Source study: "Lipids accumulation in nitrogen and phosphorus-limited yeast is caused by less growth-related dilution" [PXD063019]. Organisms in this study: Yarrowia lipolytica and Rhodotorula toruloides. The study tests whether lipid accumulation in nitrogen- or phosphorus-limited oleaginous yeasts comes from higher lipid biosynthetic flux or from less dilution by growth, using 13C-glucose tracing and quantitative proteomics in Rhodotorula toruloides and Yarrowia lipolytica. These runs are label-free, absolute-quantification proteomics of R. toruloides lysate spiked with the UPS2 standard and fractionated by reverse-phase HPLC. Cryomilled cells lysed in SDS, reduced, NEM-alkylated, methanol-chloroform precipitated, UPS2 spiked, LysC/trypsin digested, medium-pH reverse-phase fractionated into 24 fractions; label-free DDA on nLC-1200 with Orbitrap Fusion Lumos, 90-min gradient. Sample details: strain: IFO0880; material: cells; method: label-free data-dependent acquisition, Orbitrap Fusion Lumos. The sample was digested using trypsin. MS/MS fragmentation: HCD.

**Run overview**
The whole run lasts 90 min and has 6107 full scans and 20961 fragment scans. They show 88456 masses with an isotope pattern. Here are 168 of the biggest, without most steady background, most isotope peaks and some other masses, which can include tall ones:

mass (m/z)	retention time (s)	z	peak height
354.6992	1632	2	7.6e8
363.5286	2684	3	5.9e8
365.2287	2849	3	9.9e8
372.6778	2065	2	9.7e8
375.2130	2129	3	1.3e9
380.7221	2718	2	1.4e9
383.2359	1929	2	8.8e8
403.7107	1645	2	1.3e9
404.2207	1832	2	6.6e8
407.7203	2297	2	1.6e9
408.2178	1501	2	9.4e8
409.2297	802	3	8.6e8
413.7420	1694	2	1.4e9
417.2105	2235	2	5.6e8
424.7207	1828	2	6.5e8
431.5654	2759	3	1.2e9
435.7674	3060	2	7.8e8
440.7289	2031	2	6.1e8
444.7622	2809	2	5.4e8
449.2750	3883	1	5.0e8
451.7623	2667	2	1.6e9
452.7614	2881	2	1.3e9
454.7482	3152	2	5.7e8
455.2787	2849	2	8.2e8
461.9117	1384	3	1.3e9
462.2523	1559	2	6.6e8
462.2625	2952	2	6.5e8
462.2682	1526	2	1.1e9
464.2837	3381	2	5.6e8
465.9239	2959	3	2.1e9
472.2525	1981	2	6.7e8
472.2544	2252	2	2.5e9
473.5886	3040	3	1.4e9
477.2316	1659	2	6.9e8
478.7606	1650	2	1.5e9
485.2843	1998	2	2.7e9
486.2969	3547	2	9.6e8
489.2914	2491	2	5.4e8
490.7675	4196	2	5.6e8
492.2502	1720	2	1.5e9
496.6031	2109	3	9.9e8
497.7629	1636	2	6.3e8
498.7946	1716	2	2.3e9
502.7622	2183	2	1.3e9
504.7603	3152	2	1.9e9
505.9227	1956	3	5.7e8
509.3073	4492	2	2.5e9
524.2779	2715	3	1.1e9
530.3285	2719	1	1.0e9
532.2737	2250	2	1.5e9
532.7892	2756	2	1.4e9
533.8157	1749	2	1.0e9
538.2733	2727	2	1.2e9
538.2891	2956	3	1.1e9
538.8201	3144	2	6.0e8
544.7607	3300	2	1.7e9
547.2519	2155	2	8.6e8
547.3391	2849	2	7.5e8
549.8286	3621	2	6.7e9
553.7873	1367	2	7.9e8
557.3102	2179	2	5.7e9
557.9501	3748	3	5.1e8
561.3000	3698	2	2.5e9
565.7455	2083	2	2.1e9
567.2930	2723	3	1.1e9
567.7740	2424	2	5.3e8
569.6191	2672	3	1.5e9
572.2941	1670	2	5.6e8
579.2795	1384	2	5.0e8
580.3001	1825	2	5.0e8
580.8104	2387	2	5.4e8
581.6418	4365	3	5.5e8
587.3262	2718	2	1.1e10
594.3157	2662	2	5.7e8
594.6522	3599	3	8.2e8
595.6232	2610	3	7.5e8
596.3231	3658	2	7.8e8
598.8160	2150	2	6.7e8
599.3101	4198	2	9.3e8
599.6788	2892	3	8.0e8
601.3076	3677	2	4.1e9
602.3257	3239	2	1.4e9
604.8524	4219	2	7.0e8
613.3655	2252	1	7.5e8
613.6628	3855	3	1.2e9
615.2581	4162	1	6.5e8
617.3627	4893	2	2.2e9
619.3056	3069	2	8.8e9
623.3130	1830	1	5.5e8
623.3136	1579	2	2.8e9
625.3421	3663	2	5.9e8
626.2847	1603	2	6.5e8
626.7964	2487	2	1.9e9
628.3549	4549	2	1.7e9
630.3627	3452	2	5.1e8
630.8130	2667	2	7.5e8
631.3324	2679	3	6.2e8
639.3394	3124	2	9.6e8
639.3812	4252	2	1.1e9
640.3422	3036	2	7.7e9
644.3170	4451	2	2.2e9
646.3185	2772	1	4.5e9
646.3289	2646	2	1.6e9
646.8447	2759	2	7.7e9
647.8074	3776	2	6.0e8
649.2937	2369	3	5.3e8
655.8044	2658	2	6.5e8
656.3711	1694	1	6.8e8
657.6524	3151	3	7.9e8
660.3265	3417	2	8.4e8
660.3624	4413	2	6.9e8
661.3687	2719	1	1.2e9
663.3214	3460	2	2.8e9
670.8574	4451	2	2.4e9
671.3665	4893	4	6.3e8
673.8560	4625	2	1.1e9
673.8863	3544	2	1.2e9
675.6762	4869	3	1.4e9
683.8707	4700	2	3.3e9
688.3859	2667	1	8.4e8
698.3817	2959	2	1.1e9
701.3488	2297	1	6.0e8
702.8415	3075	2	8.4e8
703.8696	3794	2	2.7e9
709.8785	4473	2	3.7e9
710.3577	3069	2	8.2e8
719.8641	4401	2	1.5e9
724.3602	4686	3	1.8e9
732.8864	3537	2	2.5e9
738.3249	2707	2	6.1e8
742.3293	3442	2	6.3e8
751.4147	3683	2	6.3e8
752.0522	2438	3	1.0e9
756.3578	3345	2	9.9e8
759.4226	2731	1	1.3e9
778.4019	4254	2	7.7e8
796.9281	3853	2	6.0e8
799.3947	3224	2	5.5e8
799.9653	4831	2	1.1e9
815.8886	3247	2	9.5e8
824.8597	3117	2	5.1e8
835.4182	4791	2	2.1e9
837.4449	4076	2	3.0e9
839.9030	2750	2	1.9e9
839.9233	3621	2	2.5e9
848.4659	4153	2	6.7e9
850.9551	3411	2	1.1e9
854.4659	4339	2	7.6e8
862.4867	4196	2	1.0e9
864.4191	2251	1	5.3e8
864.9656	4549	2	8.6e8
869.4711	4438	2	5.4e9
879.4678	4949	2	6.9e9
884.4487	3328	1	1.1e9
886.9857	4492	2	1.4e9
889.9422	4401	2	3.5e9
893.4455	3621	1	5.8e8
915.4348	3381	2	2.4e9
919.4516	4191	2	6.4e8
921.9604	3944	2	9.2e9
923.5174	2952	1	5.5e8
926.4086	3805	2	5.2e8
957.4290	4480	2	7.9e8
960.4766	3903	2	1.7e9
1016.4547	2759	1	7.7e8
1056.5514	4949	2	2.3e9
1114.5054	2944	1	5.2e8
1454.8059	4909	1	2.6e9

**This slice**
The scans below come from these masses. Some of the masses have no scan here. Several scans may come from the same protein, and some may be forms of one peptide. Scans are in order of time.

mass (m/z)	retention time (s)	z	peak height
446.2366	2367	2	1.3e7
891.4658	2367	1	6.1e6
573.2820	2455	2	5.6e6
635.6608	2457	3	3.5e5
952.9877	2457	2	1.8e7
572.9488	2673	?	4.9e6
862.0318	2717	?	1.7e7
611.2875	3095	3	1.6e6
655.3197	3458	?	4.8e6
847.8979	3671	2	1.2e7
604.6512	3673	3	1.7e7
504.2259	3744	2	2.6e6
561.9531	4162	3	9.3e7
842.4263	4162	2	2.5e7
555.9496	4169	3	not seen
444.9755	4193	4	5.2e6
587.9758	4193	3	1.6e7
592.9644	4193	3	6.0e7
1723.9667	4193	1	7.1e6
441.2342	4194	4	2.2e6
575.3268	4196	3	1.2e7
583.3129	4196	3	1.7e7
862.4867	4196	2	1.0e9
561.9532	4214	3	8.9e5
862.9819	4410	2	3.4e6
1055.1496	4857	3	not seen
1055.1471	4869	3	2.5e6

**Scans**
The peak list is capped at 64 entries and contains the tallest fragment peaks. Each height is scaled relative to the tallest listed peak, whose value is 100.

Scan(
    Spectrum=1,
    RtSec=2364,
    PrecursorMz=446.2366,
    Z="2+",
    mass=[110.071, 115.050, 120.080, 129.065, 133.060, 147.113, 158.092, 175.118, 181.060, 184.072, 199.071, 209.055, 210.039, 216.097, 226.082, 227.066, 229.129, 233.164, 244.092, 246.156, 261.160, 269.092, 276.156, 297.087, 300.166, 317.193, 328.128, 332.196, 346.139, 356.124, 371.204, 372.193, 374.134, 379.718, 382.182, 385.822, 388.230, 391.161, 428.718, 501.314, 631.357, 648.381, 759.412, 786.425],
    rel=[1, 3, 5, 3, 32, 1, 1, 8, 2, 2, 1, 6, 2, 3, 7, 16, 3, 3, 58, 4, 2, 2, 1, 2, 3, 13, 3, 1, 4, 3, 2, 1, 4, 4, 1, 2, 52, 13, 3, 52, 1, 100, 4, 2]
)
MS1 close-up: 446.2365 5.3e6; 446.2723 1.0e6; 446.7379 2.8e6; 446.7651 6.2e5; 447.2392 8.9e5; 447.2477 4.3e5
Peptide call: DQFLAAAR (confidence 99%)
Peaks accounted for: imm F at 120.080; y1-NH3 at 158.092; y1 at 175.118; a2 at 216.097; b2-H2O at 226.082; b2-NH3 at 227.066; y2-NH3 at 229.129; int. FL-CO at 233.164; b2 at 244.092; y2 at 246.156; int. FL at 261.160; y3-NH3 at 300.166; y3 at 317.193; int. FLA at 332.196; y4-NH3 at 371.204; b3-NH3 at 374.134; y4 at 388.230; b3 at 391.161; y5 at 501.314; y6-NH3 at 631.357; y6 at 648.381; y7-NH3 at 759.412

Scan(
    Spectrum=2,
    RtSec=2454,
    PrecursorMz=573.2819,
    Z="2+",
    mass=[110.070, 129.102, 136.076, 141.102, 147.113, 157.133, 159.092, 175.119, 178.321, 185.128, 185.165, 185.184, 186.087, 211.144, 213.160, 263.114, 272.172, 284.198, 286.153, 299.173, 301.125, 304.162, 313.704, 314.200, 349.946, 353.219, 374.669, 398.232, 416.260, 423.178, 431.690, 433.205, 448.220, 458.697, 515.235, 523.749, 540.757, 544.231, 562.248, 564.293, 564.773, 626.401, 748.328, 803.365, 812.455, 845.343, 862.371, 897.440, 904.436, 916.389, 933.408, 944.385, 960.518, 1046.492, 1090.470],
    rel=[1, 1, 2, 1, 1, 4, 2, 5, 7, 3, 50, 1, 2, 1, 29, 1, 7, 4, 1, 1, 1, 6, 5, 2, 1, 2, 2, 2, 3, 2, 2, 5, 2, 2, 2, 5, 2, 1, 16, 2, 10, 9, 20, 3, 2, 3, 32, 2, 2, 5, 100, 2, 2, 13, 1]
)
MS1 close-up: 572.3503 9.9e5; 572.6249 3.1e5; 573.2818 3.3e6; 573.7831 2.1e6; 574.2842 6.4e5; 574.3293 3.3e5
Peptide call: VLANWEEER (confidence 99%)
Peaks accounted for: int. LA-CO at 157.133; imm W at 159.092; y1 at 175.119; int. LA at 185.128; a2 at 185.165; int. AN at 186.087; b2 at 213.160; b3 at 284.198; y2-H2O at 286.153; int. LAN at 299.173; y2 at 304.162; y5^2 at 374.669; y6-NH3^2 at 423.178; y6^2 at 431.690; y3 at 433.205; y7-NH3^2 at 458.697; y8-NH3^2 at 515.235; y8^2 at 523.749; y4 at 562.248; prec-NH3^2 at 564.773; y5 at 748.328; y6-NH3 at 845.343; y6 at 862.371; y7-NH3 at 916.389; y7 at 933.408; y8 at 1046.492

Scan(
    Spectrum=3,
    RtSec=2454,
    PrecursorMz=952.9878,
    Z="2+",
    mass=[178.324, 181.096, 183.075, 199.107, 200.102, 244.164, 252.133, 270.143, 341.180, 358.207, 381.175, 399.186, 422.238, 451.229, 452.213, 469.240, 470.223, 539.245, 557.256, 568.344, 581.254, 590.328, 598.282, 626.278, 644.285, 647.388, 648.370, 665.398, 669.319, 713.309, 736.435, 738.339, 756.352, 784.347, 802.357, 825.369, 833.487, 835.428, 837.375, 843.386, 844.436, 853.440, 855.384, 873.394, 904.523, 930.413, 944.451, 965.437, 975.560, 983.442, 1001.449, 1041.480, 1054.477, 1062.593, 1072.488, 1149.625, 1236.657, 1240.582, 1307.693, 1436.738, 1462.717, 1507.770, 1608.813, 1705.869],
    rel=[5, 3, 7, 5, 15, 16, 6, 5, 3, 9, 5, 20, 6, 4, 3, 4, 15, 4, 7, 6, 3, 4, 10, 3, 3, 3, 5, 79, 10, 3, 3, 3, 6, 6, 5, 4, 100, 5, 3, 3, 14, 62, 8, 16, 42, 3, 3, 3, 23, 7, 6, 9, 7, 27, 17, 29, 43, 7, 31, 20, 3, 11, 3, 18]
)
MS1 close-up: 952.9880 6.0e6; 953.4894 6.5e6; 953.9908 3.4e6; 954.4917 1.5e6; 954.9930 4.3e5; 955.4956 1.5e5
Peptide call: AQPTAEASSSAAPAPPLNPK (confidence 99%)
Peaks accounted for: int. PT-H2O at 181.096; b2-NH3 at 183.075; int. PT at 199.107; b2 at 200.102; y2 at 244.164; int. PTA-H2O at 252.133; int. PTA at 270.143; y3-NH3 at 341.180; y3 at 358.207; b4-NH3 at 381.175; int. PTAE at 399.186; int. PPLN at 422.238; b5-H2O at 451.229; b5-NH3 at 452.213; b5 at 469.240; int. PTAEA at 470.223; int. PTAEAS at 557.256; y5 at 568.344; b6-NH3 at 581.254; int. PAPPLN at 590.328; b6 at 598.282; y6-NH3 at 648.370; y6 at 665.398; b7 at 669.319; y7 at 736.435; b8-H2O at 738.339; b8 at 756.352; b9-H2O at 825.369; y8 at 833.487; b9 at 843.386; y18-H2O^2 at 844.436; y18^2 at 853.440; y9 at 904.523; b10 at 930.413; y10 at 975.560; b11-H2O at 983.442; b11 at 1001.449; b12-H2O at 1054.477; y11 at 1062.593; b12 at 1072.488; y12 at 1149.625; y13 at 1236.657; b14 at 1240.582; y14 at 1307.693; y15 at 1436.738; y16 at 1507.770; y17 at 1608.813; y18 at 1705.869

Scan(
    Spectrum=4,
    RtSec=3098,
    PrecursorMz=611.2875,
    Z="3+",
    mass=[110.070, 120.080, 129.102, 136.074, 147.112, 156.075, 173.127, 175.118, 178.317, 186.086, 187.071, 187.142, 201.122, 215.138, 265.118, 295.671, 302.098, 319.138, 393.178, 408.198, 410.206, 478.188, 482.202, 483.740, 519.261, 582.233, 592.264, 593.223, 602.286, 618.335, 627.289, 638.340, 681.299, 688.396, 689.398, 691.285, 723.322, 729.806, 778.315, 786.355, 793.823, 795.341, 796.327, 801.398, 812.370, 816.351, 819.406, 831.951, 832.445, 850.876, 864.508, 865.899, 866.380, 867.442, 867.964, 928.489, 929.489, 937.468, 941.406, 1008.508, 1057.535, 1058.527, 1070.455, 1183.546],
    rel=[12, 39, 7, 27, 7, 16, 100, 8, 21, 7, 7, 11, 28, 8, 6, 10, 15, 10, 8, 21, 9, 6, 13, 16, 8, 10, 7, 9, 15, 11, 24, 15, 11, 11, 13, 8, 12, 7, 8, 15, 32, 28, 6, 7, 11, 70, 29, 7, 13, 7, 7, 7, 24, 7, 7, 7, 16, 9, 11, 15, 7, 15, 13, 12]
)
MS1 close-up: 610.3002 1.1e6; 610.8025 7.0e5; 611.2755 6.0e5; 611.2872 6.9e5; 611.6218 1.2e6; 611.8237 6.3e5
Peptide call: GGHGVPISNFANAQYYH (confidence 99%)
Peaks accounted for: imm H at 110.070; imm F at 120.080; imm Y at 136.074; y1 at 156.075; y2 at 319.138; b5 at 408.198; b9^2 at 410.206; y3 at 482.202; b10^2 at 483.740; b11^2 at 519.261; b7 at 618.335; y5 at 681.299; y6-NH3 at 778.315; y6 at 795.341; b9-H2O at 801.398; b9 at 819.406; y7 at 866.380

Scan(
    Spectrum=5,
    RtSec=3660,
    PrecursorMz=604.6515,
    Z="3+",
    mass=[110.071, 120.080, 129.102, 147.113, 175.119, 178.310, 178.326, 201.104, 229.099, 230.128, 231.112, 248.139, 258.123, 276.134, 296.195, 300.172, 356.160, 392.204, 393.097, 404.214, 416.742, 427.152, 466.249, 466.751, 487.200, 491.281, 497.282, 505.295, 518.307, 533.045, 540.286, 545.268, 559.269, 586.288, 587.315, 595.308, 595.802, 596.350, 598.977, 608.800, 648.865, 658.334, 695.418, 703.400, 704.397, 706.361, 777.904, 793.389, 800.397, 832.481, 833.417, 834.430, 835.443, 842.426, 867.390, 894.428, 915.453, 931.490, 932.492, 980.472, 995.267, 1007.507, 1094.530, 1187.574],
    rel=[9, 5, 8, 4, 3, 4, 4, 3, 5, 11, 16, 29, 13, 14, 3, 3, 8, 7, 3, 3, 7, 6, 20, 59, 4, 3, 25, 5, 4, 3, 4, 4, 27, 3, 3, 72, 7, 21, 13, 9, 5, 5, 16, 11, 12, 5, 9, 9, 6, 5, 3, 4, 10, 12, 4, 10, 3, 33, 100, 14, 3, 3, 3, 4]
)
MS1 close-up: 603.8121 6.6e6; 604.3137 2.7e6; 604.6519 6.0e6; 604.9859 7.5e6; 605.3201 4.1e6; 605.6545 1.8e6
Peptide call: KEEEFGFLHVVPPQR (confidence 99%)
Peaks accounted for: imm H at 110.071; imm F at 120.080; y1 at 175.119; int. VVP at 296.195; y7^2 at 416.742; y4 at 497.282; b9^2 at 559.269; y5 at 596.350; prec-NH3^3 at 598.977; b10^2 at 608.800; y11^2 at 648.865; b11^2 at 658.334; y6 at 695.418; y13^2 at 777.904; y7 at 832.481; y14-H2O^2 at 833.417; y14^2 at 842.426; b7 at 867.390; b8 at 980.472

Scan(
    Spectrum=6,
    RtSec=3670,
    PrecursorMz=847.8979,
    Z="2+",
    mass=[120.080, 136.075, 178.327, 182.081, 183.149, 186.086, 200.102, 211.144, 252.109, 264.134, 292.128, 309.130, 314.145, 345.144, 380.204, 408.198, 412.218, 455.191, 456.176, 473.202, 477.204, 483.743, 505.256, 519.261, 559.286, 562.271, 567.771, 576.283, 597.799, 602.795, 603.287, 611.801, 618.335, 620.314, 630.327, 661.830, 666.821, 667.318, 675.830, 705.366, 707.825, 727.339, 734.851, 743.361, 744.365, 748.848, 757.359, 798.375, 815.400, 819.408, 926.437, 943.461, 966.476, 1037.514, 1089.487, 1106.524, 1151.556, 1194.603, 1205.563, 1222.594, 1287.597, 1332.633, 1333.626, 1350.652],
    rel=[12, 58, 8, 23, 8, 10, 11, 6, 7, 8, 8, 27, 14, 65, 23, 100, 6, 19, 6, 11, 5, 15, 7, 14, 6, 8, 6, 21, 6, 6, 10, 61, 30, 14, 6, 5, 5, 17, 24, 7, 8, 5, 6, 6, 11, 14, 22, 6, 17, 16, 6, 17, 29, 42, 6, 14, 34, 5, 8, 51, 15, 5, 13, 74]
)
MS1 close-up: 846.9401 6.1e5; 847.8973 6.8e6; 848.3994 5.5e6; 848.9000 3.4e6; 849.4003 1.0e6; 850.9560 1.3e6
Relative to scan 4, this peptide measures about 137.06 Da lighter. Shared peaks include that scan's b5, b7, b9, b10^2 and b11^2. Shifted by that mass: that scan's y2 to 182.081 (y1 here), y3 to 345.144 (y2 here).
Peptide call: GGHGVPISNFANAQYY (confidence 99%)
Peaks accounted for: imm F at 120.080; imm Y at 136.075; y1 at 182.081; int. PI-CO at 183.149; int. AN at 186.086; int. AQ at 200.102; int. PI at 211.144; b3 at 252.109; int. QY-CO at 264.134; int. QY at 292.128; b4 at 309.130; int. NAQ at 314.145; y2 at 345.144; a5 at 380.204; b5 at 408.198; int. PISN at 412.218; y3-H2O at 455.191; y3-NH3 at 456.176; y3 at 473.202; int. NAQY at 477.204; b10^2 at 483.743; b6 at 505.256; b11^2 at 519.261; int. PISNF at 559.286; b12-NH3^2 at 567.771; b12^2 at 576.283; b13-H2O^2 at 602.795; b13-NH3^2 at 603.287; b13^2 at 611.801; b7 at 618.335; int. PISNFA at 630.327; b14-H2O^2 at 666.821; b14-NH3^2 at 667.318; b14^2 at 675.830; b8 at 705.366; b15-NH3^2 at 748.848; b15^2 at 757.359; b9 at 819.408; b10 at 966.476; b11 at 1037.514; b12 at 1151.556; a13 at 1194.603; b13-NH3 at 1205.563; b13 at 1222.594; y11 at 1287.597; b14-H2O at 1332.633; b14-NH3 at 1333.626; b14 at 1350.652

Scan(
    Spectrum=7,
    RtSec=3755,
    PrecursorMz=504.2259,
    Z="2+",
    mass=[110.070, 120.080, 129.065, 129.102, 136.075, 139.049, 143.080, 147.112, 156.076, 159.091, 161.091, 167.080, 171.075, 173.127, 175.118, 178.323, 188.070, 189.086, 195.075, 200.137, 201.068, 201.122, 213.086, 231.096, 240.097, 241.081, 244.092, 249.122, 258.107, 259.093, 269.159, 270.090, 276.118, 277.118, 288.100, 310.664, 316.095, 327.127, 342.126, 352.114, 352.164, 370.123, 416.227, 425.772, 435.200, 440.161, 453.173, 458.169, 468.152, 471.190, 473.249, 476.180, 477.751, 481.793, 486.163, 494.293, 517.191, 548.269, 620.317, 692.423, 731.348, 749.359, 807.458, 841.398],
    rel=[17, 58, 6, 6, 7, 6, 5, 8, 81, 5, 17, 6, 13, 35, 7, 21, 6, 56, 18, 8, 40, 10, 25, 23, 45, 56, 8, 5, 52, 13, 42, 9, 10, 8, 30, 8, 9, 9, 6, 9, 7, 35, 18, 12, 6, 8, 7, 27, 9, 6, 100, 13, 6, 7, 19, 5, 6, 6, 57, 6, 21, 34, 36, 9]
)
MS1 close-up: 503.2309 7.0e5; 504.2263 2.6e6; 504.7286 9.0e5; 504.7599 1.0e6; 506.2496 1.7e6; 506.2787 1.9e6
Peptide call: EEEFGFLH (confidence 99%)
Peaks accounted for: imm H at 110.070; imm F at 120.080; y1 at 156.076; a2 at 231.096; b2-H2O at 241.081; int. EF-CO at 249.122; b2 at 259.093; y2 at 269.159; int. EF at 277.118; y5^2 at 310.664; int. FGF at 352.164; b3-H2O at 370.123; y3 at 416.227; y4 at 473.249; b4-H2O at 517.191; y5 at 620.317; y6-H2O at 731.348; y6 at 749.359

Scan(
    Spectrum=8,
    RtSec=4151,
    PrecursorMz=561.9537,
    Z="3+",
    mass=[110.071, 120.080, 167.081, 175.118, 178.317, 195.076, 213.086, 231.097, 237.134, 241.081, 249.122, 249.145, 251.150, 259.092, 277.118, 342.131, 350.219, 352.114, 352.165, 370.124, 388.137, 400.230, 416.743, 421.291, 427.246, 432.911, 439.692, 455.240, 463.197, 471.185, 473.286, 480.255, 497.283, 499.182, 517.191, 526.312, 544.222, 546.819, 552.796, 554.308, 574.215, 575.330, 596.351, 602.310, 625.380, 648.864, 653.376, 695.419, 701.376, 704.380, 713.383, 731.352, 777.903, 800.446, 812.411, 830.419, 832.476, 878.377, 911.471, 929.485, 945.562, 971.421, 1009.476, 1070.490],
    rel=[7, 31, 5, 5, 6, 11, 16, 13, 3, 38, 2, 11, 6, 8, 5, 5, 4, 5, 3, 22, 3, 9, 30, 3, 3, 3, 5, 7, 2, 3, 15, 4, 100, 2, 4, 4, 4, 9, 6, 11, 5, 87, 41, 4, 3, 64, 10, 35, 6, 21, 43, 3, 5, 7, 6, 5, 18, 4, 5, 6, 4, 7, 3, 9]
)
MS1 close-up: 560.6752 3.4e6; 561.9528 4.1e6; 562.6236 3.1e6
Compared with scan 5, the neutral mass is about 128.09 Da lighter. Recurring here: that scan's y1, y4, y5, y6, y7, y7^2, y11^2 and y13^2.
Peptide call: EEEFGFLHVVPPQR (confidence 99%)
Peaks accounted for: imm H at 110.071; imm F at 120.080; y1 at 175.118; a2 at 231.097; int. HV at 237.134; b2-H2O at 241.081; int. EF-CO at 249.122; y4^2 at 249.145; int. LH at 251.150; b2 at 259.092; int. EF at 277.118; int. LHV at 350.219; int. FGF at 352.165; b3-H2O at 370.124; b3 at 388.137; y3 at 400.230; y7^2 at 416.743; y11^3 at 432.911; int. GFLH at 455.240; y8^2 at 473.286; y4-NH3 at 480.255; y4 at 497.283; b4-H2O at 517.191; y9^2 at 546.819; b5-H2O at 574.215; y10^2 at 575.330; y5 at 596.351; y11^2 at 648.864; y6 at 695.419; y12-H2O^2 at 704.380; y12^2 at 713.383; y13^2 at 777.903; y7 at 832.476; y8 at 945.562; b8-H2O at 971.421; b9-H2O at 1070.490

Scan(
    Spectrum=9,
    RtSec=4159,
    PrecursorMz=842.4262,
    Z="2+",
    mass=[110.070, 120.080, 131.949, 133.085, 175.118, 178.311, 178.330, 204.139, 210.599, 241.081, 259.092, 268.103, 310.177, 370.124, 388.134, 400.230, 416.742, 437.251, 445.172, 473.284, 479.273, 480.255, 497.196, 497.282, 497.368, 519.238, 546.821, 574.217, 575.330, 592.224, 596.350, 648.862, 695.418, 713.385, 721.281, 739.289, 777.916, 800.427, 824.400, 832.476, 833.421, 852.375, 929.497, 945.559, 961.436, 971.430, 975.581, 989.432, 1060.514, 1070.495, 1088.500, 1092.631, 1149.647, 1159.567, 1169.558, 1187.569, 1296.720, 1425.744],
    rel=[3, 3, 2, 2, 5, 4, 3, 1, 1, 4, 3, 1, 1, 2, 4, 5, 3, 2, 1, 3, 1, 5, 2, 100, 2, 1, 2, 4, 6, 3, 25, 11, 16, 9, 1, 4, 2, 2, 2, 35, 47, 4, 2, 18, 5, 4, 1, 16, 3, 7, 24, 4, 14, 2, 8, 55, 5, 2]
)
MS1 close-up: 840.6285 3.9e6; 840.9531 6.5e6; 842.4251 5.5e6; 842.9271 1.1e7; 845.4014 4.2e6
Same neutral mass as scan 8, in a different charge state and at about the same time. The peaks in common include scan 8's y7, y7^2, y8, y8^2, y9^2, y10^2, y11^2 and y12^2.
Peptide call: EEEFGFLHVVPPQR (confidence 99%)
Peaks accounted for: imm H at 110.070; imm F at 120.080; y1 at 175.118; b2-H2O at 241.081; b2 at 259.092; b3-H2O at 370.124; b3 at 388.134; y3 at 400.230; y7^2 at 416.742; y8^2 at 473.284; y4-H2O at 479.273; y4-NH3 at 480.255; y4 at 497.282; y9^2 at 546.821; b5-H2O at 574.217; y10^2 at 575.330; b5 at 592.224; y5 at 596.350; y11^2 at 648.862; y6 at 695.418; y12^2 at 713.385; b6-H2O at 721.281; b6 at 739.289; y7 at 832.476; prec-H2O^2 at 833.421; b7 at 852.375; y8 at 945.559; a8 at 961.436; b8-H2O at 971.430; b8 at 989.432; a9 at 1060.514; b9-H2O at 1070.495; b9 at 1088.500; y9 at 1092.631; y10 at 1149.647; b10-H2O at 1169.558; b10 at 1187.569; y11 at 1296.720

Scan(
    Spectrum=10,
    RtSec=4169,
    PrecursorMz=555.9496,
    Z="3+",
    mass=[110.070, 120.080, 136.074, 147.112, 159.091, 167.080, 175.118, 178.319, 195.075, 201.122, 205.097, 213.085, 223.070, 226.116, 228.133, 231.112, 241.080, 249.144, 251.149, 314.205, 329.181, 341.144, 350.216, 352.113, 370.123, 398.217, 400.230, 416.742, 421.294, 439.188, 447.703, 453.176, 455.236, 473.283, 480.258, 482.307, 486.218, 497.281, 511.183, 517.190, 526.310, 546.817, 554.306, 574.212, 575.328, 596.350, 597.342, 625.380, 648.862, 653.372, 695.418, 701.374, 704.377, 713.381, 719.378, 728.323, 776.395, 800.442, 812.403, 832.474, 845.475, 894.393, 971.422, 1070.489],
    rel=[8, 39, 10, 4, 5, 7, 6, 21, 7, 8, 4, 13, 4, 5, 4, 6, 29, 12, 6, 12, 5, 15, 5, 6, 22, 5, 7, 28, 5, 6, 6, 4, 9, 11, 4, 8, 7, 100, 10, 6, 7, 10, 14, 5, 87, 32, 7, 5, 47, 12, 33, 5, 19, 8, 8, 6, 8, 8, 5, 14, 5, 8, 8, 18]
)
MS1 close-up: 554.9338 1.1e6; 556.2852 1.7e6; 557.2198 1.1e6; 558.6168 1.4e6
Peptide call: EE[Dehydrated]EFGFLHVVPPQR (confidence 40%) or E[Dehydrated]EEFGFLHVVPPQR (confidence 40%) or EEE[Dehydrated]FGFLHVVPPQR (confidence 10%)
Peaks accounted for, taking the likeliest candidate: imm H at 110.070; imm F at 120.080; y1 at 175.118; int. FG at 205.097; a2 at 213.085; b2-H2O at 223.070; int. PQ at 226.116; b2 at 241.080; y4^2 at 249.144; int. LH at 251.149; int. LHV at 350.216; b3-H2O at 352.113; b3 at 370.123; int. FLH at 398.217; y3 at 400.230; y7^2 at 416.742; int. GFLH at 455.236; y8^2 at 473.283; y4-NH3 at 480.258; b8^2 at 486.218; y4 at 497.281; b4 at 517.190; y9^2 at 546.817; b5 at 574.212; y10^2 at 575.328; y5 at 596.350; y11^2 at 648.862; y6 at 695.418; y12-H2O^2 at 704.377; y12^2 at 713.381; y7 at 832.474; b8 at 971.422; b9 at 1070.489

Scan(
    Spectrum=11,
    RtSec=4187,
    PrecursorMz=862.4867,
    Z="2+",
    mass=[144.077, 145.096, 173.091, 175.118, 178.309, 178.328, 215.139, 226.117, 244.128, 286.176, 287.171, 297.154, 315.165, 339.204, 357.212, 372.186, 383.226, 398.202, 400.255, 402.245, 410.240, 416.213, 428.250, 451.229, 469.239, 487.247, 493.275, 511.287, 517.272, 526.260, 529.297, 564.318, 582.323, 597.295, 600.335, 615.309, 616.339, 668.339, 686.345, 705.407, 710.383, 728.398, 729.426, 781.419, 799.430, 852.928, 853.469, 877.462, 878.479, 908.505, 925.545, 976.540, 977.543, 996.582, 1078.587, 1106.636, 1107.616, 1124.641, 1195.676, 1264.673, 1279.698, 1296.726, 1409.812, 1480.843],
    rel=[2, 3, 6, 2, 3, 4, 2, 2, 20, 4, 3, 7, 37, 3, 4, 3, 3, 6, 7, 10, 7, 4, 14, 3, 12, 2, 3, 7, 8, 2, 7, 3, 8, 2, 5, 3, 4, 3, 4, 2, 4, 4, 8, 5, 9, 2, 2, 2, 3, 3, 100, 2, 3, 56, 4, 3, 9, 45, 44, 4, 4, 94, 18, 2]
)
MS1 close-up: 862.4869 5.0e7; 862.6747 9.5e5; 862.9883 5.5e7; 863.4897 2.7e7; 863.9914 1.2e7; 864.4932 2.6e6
Peptide call: TAAAITAQAPVLVDNLR (confidence 99%)
Peaks accounted for: a2 at 145.096; b2 at 173.091; y1 at 175.118; int. IT at 215.139; b3-H2O at 226.117; b3 at 244.128; int. AIT at 286.176; a4 at 287.171; b4-H2O at 297.154; b4 at 315.165; int. AAIT at 357.212; int. TAQA at 372.186; a5 at 400.255; y3 at 402.245; b5-H2O at 410.240; b5 at 428.250; b6-H2O at 511.287; y4 at 517.272; b6 at 529.297; b7-H2O at 582.323; b7 at 600.335; y5 at 616.339; y13^2 at 705.407; b8-H2O at 710.383; b8 at 728.398; y6 at 729.426; b9-H2O at 781.419; b9 at 799.430; b10-H2O at 878.479; y8 at 925.545; b11-H2O at 977.543; y9 at 996.582; y10-H2O at 1106.636; y10-NH3 at 1107.616; y10 at 1124.641; y11 at 1195.676; y12-NH3 at 1279.698; y12 at 1296.726; y13 at 1409.812; y14 at 1480.843

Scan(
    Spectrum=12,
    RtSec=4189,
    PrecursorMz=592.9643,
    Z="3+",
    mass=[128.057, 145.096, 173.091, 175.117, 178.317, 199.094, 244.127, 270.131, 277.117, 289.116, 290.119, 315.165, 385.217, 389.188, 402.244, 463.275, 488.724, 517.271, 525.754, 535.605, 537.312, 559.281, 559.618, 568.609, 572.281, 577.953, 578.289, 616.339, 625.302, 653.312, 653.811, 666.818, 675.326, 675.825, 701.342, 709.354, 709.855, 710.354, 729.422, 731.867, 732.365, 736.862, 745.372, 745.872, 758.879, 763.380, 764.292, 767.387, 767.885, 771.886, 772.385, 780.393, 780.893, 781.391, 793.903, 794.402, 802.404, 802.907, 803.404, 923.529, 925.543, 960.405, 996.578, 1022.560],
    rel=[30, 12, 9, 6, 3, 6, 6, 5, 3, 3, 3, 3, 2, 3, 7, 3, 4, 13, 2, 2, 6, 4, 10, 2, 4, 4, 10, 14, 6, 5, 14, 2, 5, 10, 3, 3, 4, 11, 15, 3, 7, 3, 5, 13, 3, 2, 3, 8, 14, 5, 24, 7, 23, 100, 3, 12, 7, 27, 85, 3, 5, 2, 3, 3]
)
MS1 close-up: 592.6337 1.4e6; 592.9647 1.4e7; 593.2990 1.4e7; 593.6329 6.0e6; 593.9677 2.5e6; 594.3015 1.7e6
Peptide call: unidentified

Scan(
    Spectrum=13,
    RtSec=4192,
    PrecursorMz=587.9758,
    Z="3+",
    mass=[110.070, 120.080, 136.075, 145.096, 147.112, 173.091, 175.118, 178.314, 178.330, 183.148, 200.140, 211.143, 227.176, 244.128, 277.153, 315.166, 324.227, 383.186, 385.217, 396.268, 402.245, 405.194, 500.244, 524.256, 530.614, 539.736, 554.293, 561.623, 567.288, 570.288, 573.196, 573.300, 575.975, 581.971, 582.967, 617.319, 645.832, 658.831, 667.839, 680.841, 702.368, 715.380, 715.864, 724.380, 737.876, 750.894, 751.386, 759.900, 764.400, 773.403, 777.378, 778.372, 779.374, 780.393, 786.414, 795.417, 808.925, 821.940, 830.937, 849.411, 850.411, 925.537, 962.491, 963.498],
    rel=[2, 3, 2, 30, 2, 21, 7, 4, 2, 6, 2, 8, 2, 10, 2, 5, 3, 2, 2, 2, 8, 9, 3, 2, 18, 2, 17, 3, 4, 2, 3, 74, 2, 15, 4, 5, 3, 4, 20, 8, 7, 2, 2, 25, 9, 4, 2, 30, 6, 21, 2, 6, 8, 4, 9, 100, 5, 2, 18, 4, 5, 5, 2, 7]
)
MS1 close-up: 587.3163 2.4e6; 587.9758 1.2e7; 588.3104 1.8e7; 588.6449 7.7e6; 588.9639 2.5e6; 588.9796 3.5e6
Against scan 11, the neutral mass is about 37.95 Da heavier. Shared peaks include scan 11's b2, b3, b4, y1 and y3. Moved by the same mass, divided by the ion's charge: scan 11's y8 to 963.498, y13^2 to 724.380.
Peptide call: TAAAITAQAPVLVDNLR + a calcium ion in place of two protons (+37.947 Da) (site open) (confidence 90%)
Peaks accounted for: a2 at 145.096; b2 at 173.091; y1 at 175.118; b3 at 244.128; b4 at 315.166; y3-NH3 at 385.217; y3 at 402.245; y15^3 at 530.614; y16^3 at 554.293; prec-H2O^3 at 581.971; y11^2 at 617.319; y12-H2O^2 at 658.831; y12^2 at 667.839; y13-H2O^2 at 715.380; y13-NH3^2 at 715.864; y13^2 at 724.380; y14-H2O^2 at 750.894; y14-NH3^2 at 751.386; y14^2 at 759.900; y15-H2O^2 at 786.414; y15^2 at 795.417; y16^2 at 830.937; y7-NH3 at 849.411; y8 at 963.498

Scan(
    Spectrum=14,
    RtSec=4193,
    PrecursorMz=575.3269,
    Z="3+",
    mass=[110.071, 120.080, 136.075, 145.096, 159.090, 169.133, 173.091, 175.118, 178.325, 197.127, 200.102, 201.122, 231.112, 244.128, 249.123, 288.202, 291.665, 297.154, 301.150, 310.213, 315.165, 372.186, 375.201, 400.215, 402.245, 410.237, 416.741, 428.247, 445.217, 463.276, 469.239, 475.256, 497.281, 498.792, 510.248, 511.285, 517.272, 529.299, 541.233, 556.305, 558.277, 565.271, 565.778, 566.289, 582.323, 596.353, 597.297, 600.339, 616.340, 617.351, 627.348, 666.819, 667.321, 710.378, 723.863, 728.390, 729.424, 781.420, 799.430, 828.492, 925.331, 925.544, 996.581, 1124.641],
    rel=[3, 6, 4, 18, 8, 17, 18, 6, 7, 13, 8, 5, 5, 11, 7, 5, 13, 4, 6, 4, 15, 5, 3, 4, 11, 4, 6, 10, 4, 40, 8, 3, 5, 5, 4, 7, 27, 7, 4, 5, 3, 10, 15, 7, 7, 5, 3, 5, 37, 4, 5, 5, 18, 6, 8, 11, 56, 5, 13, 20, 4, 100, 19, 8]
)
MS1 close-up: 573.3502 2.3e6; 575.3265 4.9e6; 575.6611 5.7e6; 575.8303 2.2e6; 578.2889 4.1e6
Same neutral mass as scan 11, in a different charge state and at about the same time. Shared peaks include that scan's y1, y3, y4, y5, y6, y8, y9 and y10.
Peptide call: TAAAITAQAPVLVDNLR (confidence 99%)
Peaks accounted for: a2 at 145.096; int. PV-CO at 169.133; b2 at 173.091; y1 at 175.118; int. PV at 197.127; int. AQ at 200.102; b3 at 244.128; y2 at 288.202; b4-H2O at 297.154; int. TAQ at 301.150; int. PVL at 310.213; b4 at 315.165; int. TAQA at 372.186; y3 at 402.245; b5-H2O at 410.237; b5 at 428.247; y8^2 at 463.276; y9^2 at 498.792; b6-H2O at 511.285; y4 at 517.272; b6 at 529.299; b7-H2O at 582.323; b7 at 600.339; y5 at 616.340; b8-H2O at 710.378; b8 at 728.390; y6 at 729.424; b9-H2O at 781.420; b9 at 799.430; y7 at 828.492; y8 at 925.544; y9 at 996.581; y10 at 1124.641

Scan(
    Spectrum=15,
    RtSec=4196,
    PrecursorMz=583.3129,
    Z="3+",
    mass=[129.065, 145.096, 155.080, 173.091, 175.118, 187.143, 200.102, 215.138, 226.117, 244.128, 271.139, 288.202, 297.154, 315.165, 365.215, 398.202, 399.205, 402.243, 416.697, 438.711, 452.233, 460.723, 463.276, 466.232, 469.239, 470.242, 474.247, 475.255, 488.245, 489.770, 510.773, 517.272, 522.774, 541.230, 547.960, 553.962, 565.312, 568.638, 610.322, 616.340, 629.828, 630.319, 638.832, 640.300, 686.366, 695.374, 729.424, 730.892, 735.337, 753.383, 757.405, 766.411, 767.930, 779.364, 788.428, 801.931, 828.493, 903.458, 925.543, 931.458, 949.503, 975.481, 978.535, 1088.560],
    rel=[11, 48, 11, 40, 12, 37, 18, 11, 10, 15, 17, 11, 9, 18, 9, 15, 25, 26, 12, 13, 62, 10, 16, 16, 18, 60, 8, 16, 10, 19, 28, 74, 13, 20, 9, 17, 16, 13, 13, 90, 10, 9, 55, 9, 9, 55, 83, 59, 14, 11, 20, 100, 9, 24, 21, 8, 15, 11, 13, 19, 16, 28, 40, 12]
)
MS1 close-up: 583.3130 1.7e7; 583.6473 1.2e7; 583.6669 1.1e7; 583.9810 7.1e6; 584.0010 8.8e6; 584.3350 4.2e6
Peptide call: unknown

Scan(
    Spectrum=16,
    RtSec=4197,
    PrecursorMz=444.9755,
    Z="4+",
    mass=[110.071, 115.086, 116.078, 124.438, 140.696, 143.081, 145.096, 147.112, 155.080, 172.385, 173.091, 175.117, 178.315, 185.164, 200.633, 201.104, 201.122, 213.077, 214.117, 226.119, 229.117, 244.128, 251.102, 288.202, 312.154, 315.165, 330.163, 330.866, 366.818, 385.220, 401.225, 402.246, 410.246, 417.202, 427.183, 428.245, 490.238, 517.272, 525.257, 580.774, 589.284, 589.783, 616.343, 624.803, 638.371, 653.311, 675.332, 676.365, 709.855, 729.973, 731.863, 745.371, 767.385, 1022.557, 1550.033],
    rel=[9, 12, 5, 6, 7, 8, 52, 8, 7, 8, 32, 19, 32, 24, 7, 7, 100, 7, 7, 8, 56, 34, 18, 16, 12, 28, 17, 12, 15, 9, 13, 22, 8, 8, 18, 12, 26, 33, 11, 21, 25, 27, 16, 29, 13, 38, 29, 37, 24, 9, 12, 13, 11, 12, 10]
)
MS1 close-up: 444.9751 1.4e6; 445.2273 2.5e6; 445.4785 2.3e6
Peptide call: unknown

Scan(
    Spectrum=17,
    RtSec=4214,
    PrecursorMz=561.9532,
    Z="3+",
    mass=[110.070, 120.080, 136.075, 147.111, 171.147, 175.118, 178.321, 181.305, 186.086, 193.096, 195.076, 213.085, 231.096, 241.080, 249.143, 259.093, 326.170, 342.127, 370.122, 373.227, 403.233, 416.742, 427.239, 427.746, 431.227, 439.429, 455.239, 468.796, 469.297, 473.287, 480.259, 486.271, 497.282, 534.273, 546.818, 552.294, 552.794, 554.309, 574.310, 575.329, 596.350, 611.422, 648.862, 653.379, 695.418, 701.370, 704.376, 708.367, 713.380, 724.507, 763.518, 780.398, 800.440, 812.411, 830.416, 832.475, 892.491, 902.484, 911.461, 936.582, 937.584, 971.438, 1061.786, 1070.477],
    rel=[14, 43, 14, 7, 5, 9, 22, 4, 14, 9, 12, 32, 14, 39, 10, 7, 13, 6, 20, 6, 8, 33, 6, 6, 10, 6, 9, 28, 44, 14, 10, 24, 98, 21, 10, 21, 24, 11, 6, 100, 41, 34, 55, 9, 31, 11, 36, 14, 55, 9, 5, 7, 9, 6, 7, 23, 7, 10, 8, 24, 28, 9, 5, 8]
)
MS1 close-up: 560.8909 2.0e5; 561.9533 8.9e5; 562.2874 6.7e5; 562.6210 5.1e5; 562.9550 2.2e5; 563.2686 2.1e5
Same neutral mass as scan 9, in a different charge state. The peaks in common include scan 9's y6, y7, y7^2, y8^2, y9^2, y10^2, y11^2 and y12^2.
Peptide call: EEEFGFLHVVPPQR (confidence 99%)
Peaks accounted for: imm H at 110.070; imm F at 120.080; y1 at 175.118; a2 at 231.096; b2-H2O at 241.080; y4^2 at 249.143; b2 at 259.093; b3-H2O at 370.122; y7^2 at 416.742; int. GFLH at 455.239; y8^2 at 473.287; y4-NH3 at 480.259; y4 at 497.282; y9^2 at 546.818; y10^2 at 575.329; y5 at 596.350; y11^2 at 648.862; y6 at 695.418; y12-H2O^2 at 704.376; y12^2 at 713.380; y7 at 832.475

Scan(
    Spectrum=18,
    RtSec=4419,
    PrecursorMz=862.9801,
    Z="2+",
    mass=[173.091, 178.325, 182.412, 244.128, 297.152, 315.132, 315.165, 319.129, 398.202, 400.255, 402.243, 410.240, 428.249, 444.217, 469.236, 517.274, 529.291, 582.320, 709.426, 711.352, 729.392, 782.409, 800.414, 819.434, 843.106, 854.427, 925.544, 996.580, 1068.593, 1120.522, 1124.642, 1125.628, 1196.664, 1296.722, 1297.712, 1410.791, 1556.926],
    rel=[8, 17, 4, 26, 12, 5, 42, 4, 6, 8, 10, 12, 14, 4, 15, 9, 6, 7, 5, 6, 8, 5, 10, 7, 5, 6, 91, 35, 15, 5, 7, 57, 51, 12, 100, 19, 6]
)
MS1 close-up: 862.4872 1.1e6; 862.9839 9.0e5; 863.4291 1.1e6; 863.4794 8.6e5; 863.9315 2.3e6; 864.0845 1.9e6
Relative to scan 14, the neutral mass is about 0.99 Da heavier. Recurring here: scan 14's b3, b4, b5, b6, y3, y4, y8 and y9. Shifted by that mass: that scan's b8 to 729.392, b9 to 800.414, y10 to 1125.628.
Peptide call: TAAAITAQ[Deamidated]APVLVDNLR (confidence 99%)
Peaks accounted for: b2 at 173.091; b3 at 244.128; b4-H2O at 297.152; b4 at 315.165; a5 at 400.255; y3 at 402.243; b5-H2O at 410.240; b5 at 428.249; y4 at 517.274; b6 at 529.291; b7-H2O at 582.320; b8 at 729.392; b9-H2O at 782.409; b9 at 800.414; y8 at 925.544; y9 at 996.580; y10 at 1125.628; y11 at 1196.664; y12 at 1297.712; y13 at 1410.791

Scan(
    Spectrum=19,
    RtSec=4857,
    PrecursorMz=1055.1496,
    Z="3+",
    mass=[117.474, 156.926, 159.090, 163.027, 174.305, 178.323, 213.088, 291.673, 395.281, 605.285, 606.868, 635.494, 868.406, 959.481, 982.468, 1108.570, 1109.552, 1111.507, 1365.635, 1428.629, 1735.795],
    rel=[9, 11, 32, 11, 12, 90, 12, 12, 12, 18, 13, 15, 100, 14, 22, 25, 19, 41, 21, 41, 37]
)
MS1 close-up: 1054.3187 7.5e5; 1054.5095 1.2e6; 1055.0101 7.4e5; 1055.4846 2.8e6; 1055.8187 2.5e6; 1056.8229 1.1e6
Peptide call: AGHEGFVNAVEWMPGTDGAEGGYLLTGGQDK (confidence 60%)
Peaks accounted for: imm W at 159.090; y6 at 605.285; y18^2 at 868.406; b10 at 982.468; b11 at 1111.507; b13 at 1428.629; y18 at 1735.795

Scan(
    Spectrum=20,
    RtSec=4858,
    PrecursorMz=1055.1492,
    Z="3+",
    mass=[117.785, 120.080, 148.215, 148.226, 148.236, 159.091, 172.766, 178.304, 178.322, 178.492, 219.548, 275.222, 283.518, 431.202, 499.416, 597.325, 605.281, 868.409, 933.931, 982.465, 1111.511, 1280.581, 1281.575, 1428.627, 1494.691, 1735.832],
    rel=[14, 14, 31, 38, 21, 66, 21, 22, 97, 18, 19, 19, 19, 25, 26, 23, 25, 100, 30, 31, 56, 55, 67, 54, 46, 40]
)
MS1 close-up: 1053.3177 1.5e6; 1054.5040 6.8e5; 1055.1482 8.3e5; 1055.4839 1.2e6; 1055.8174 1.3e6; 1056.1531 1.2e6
Peptide call: AGHEGFVNAVEWMPGTDGAEGGYLLTGGQDK (confidence 60%)
Peaks accounted for: imm F at 120.080; imm W at 159.091; y6 at 605.281; y18^2 at 868.409; y19^2 at 933.931; b10 at 982.465; b11 at 1111.511; b12-NH3 at 1280.581; b12-NH3 isotope at 1281.575; b13 at 1428.627; y18 at 1735.832

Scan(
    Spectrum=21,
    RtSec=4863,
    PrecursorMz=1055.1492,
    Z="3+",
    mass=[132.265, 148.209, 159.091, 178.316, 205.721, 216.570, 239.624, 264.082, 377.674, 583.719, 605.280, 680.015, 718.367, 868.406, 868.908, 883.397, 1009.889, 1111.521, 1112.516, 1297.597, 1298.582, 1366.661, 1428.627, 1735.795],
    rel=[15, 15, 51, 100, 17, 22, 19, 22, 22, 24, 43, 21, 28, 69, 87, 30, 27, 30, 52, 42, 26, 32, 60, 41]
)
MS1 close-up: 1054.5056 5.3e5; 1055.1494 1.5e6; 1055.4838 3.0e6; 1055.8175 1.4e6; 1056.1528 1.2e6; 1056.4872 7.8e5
Peptide call: AGHEGFVNAVEWMPGTDGAEGGYLLTGGQDK (confidence 60%)
Peaks accounted for: imm W at 159.091; y6 at 605.280; y7 at 718.367; y18^2 at 868.406; y18^2 isotope at 868.908; b9 at 883.397; b11 at 1111.521; b12 at 1297.597; b13 at 1428.627; y18 at 1735.795

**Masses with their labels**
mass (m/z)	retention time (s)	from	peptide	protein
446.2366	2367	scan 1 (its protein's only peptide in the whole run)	DQFLAAAR	tRNA-dihydrouridine(16/17) synthase [NAD(P)(+)] (A0A0K3CI51) (rests on one peptide)
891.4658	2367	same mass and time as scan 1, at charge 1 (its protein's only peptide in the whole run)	DQFLAAAR	tRNA-dihydrouridine(16/17) synthase [NAD(P)(+)] (A0A0K3CI51) (rests on one peptide)
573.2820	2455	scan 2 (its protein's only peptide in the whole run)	VLANWEEER	Conserved oligomeric Golgi complex subunit 4 (A0A0K3C752) (rests on one peptide)
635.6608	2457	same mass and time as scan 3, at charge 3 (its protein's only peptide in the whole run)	AQPTAEASSSAAPAPPLNPK	60S ribosomal protein l7 l12 (A0A511KHW7) (rests on one peptide)
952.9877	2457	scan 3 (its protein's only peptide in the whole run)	AQPTAEASSSAAPAPPLNPK	60S ribosomal protein l7 l12 (A0A511KHW7) (rests on one peptide)
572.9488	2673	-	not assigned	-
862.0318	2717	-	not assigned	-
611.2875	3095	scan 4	GGHGVPISNFANAQYYH	Aspartyl proteinase (A0A2T0A1H4)
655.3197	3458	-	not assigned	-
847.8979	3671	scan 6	GGHGVPISNFANAQYY	Aspartyl proteinase (A0A2T0A1H4)
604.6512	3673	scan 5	KEEEFGFLHVVPPQR	Sulfide:quinone oxidoreductase, mitochondrial (A0A2T0ABX1)
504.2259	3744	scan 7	EEEFGFLH	Sulfide:quinone oxidoreductase, mitochondrial (A0A2T0ABX1)
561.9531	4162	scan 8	EEEFGFLHVVPPQR	Sulfide:quinone oxidoreductase, mitochondrial (A0A2T0ABX1)
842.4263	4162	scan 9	EEEFGFLHVVPPQR	Sulfide:quinone oxidoreductase, mitochondrial (A0A2T0ABX1)
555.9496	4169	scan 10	EE[Dehydrated]EFGFLHVVPPQR (site uncertain)	Sulfide:quinone oxidoreductase, mitochondrial (A0A2T0ABX1)
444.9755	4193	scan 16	not assigned	-
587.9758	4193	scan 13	TAAAITAQAPVLVDNLR plus a calcium ion in place of two protons (+37.947 Da), site not determined	Sulfide:quinone oxidoreductase, mitochondrial (A0A2T0ABX1)
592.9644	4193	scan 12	not assigned	-
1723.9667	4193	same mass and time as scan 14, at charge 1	TAAAITAQAPVLVDNLR	Sulfide:quinone oxidoreductase, mitochondrial (A0A2T0ABX1)
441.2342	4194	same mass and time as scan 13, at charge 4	TAAAITAQAPVLVDNLR plus a calcium ion in place of two protons (+37.947 Da), site not determined	Sulfide:quinone oxidoreductase, mitochondrial (A0A2T0ABX1)
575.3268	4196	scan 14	TAAAITAQAPVLVDNLR	Sulfide:quinone oxidoreductase, mitochondrial (A0A2T0ABX1)
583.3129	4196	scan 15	not assigned	-
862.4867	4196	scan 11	TAAAITAQAPVLVDNLR	Sulfide:quinone oxidoreductase, mitochondrial (A0A2T0ABX1)
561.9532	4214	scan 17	EEEFGFLHVVPPQR	Sulfide:quinone oxidoreductase, mitochondrial (A0A2T0ABX1)
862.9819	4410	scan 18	TAAAITAQ[Deamidated]APVLVDNLR	Sulfide:quinone oxidoreductase, mitochondrial (A0A2T0ABX1)
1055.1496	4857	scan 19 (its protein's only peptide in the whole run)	AGHEGFVNAVEWMPGTDGAEGGYLLTGGQDK (uncertain)	BY PROTMAP: gi|472587821|gb|EMS25317.1| phospholipase A-2-activating protein [Rhodosporidium toruloides NP11] gi|647398882|emb|CDR43145.1| RHTO0S07e08812g1_1 [Rhodosporidium toruloides] (A0A0K3CHT3), if the peptide is right (rests on one peptide)
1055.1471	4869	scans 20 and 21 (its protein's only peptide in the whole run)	AGHEGFVNAVEWMPGTDGAEGGYLLTGGQDK (uncertain)	BY PROTMAP: gi|472587821|gb|EMS25317.1| phospholipase A-2-activating protein [Rhodosporidium toruloides NP11] gi|647398882|emb|CDR43145.1| RHTO0S07e08812g1_1 [Rhodosporidium toruloides] (A0A0K3CHT3), if the peptide is right (rests on one peptide)

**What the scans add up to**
- Scans 4 and 6: 2 peptides of Aspartyl proteinase (AAT19DRAFT_9950, A0A2T0A1H4). These scans cover residues 89-105 of its 413 residues.
- Scans 5, 7, 8, 9, 10, 11, 13, 14, 17 and 18: 4 peptides of Sulfide:quinone oxidoreductase, mitochondrial (AAT19DRAFT_13564, A0A2T0ABX1). These scans cover residues 278-292 and 338-354 of its 450 residues.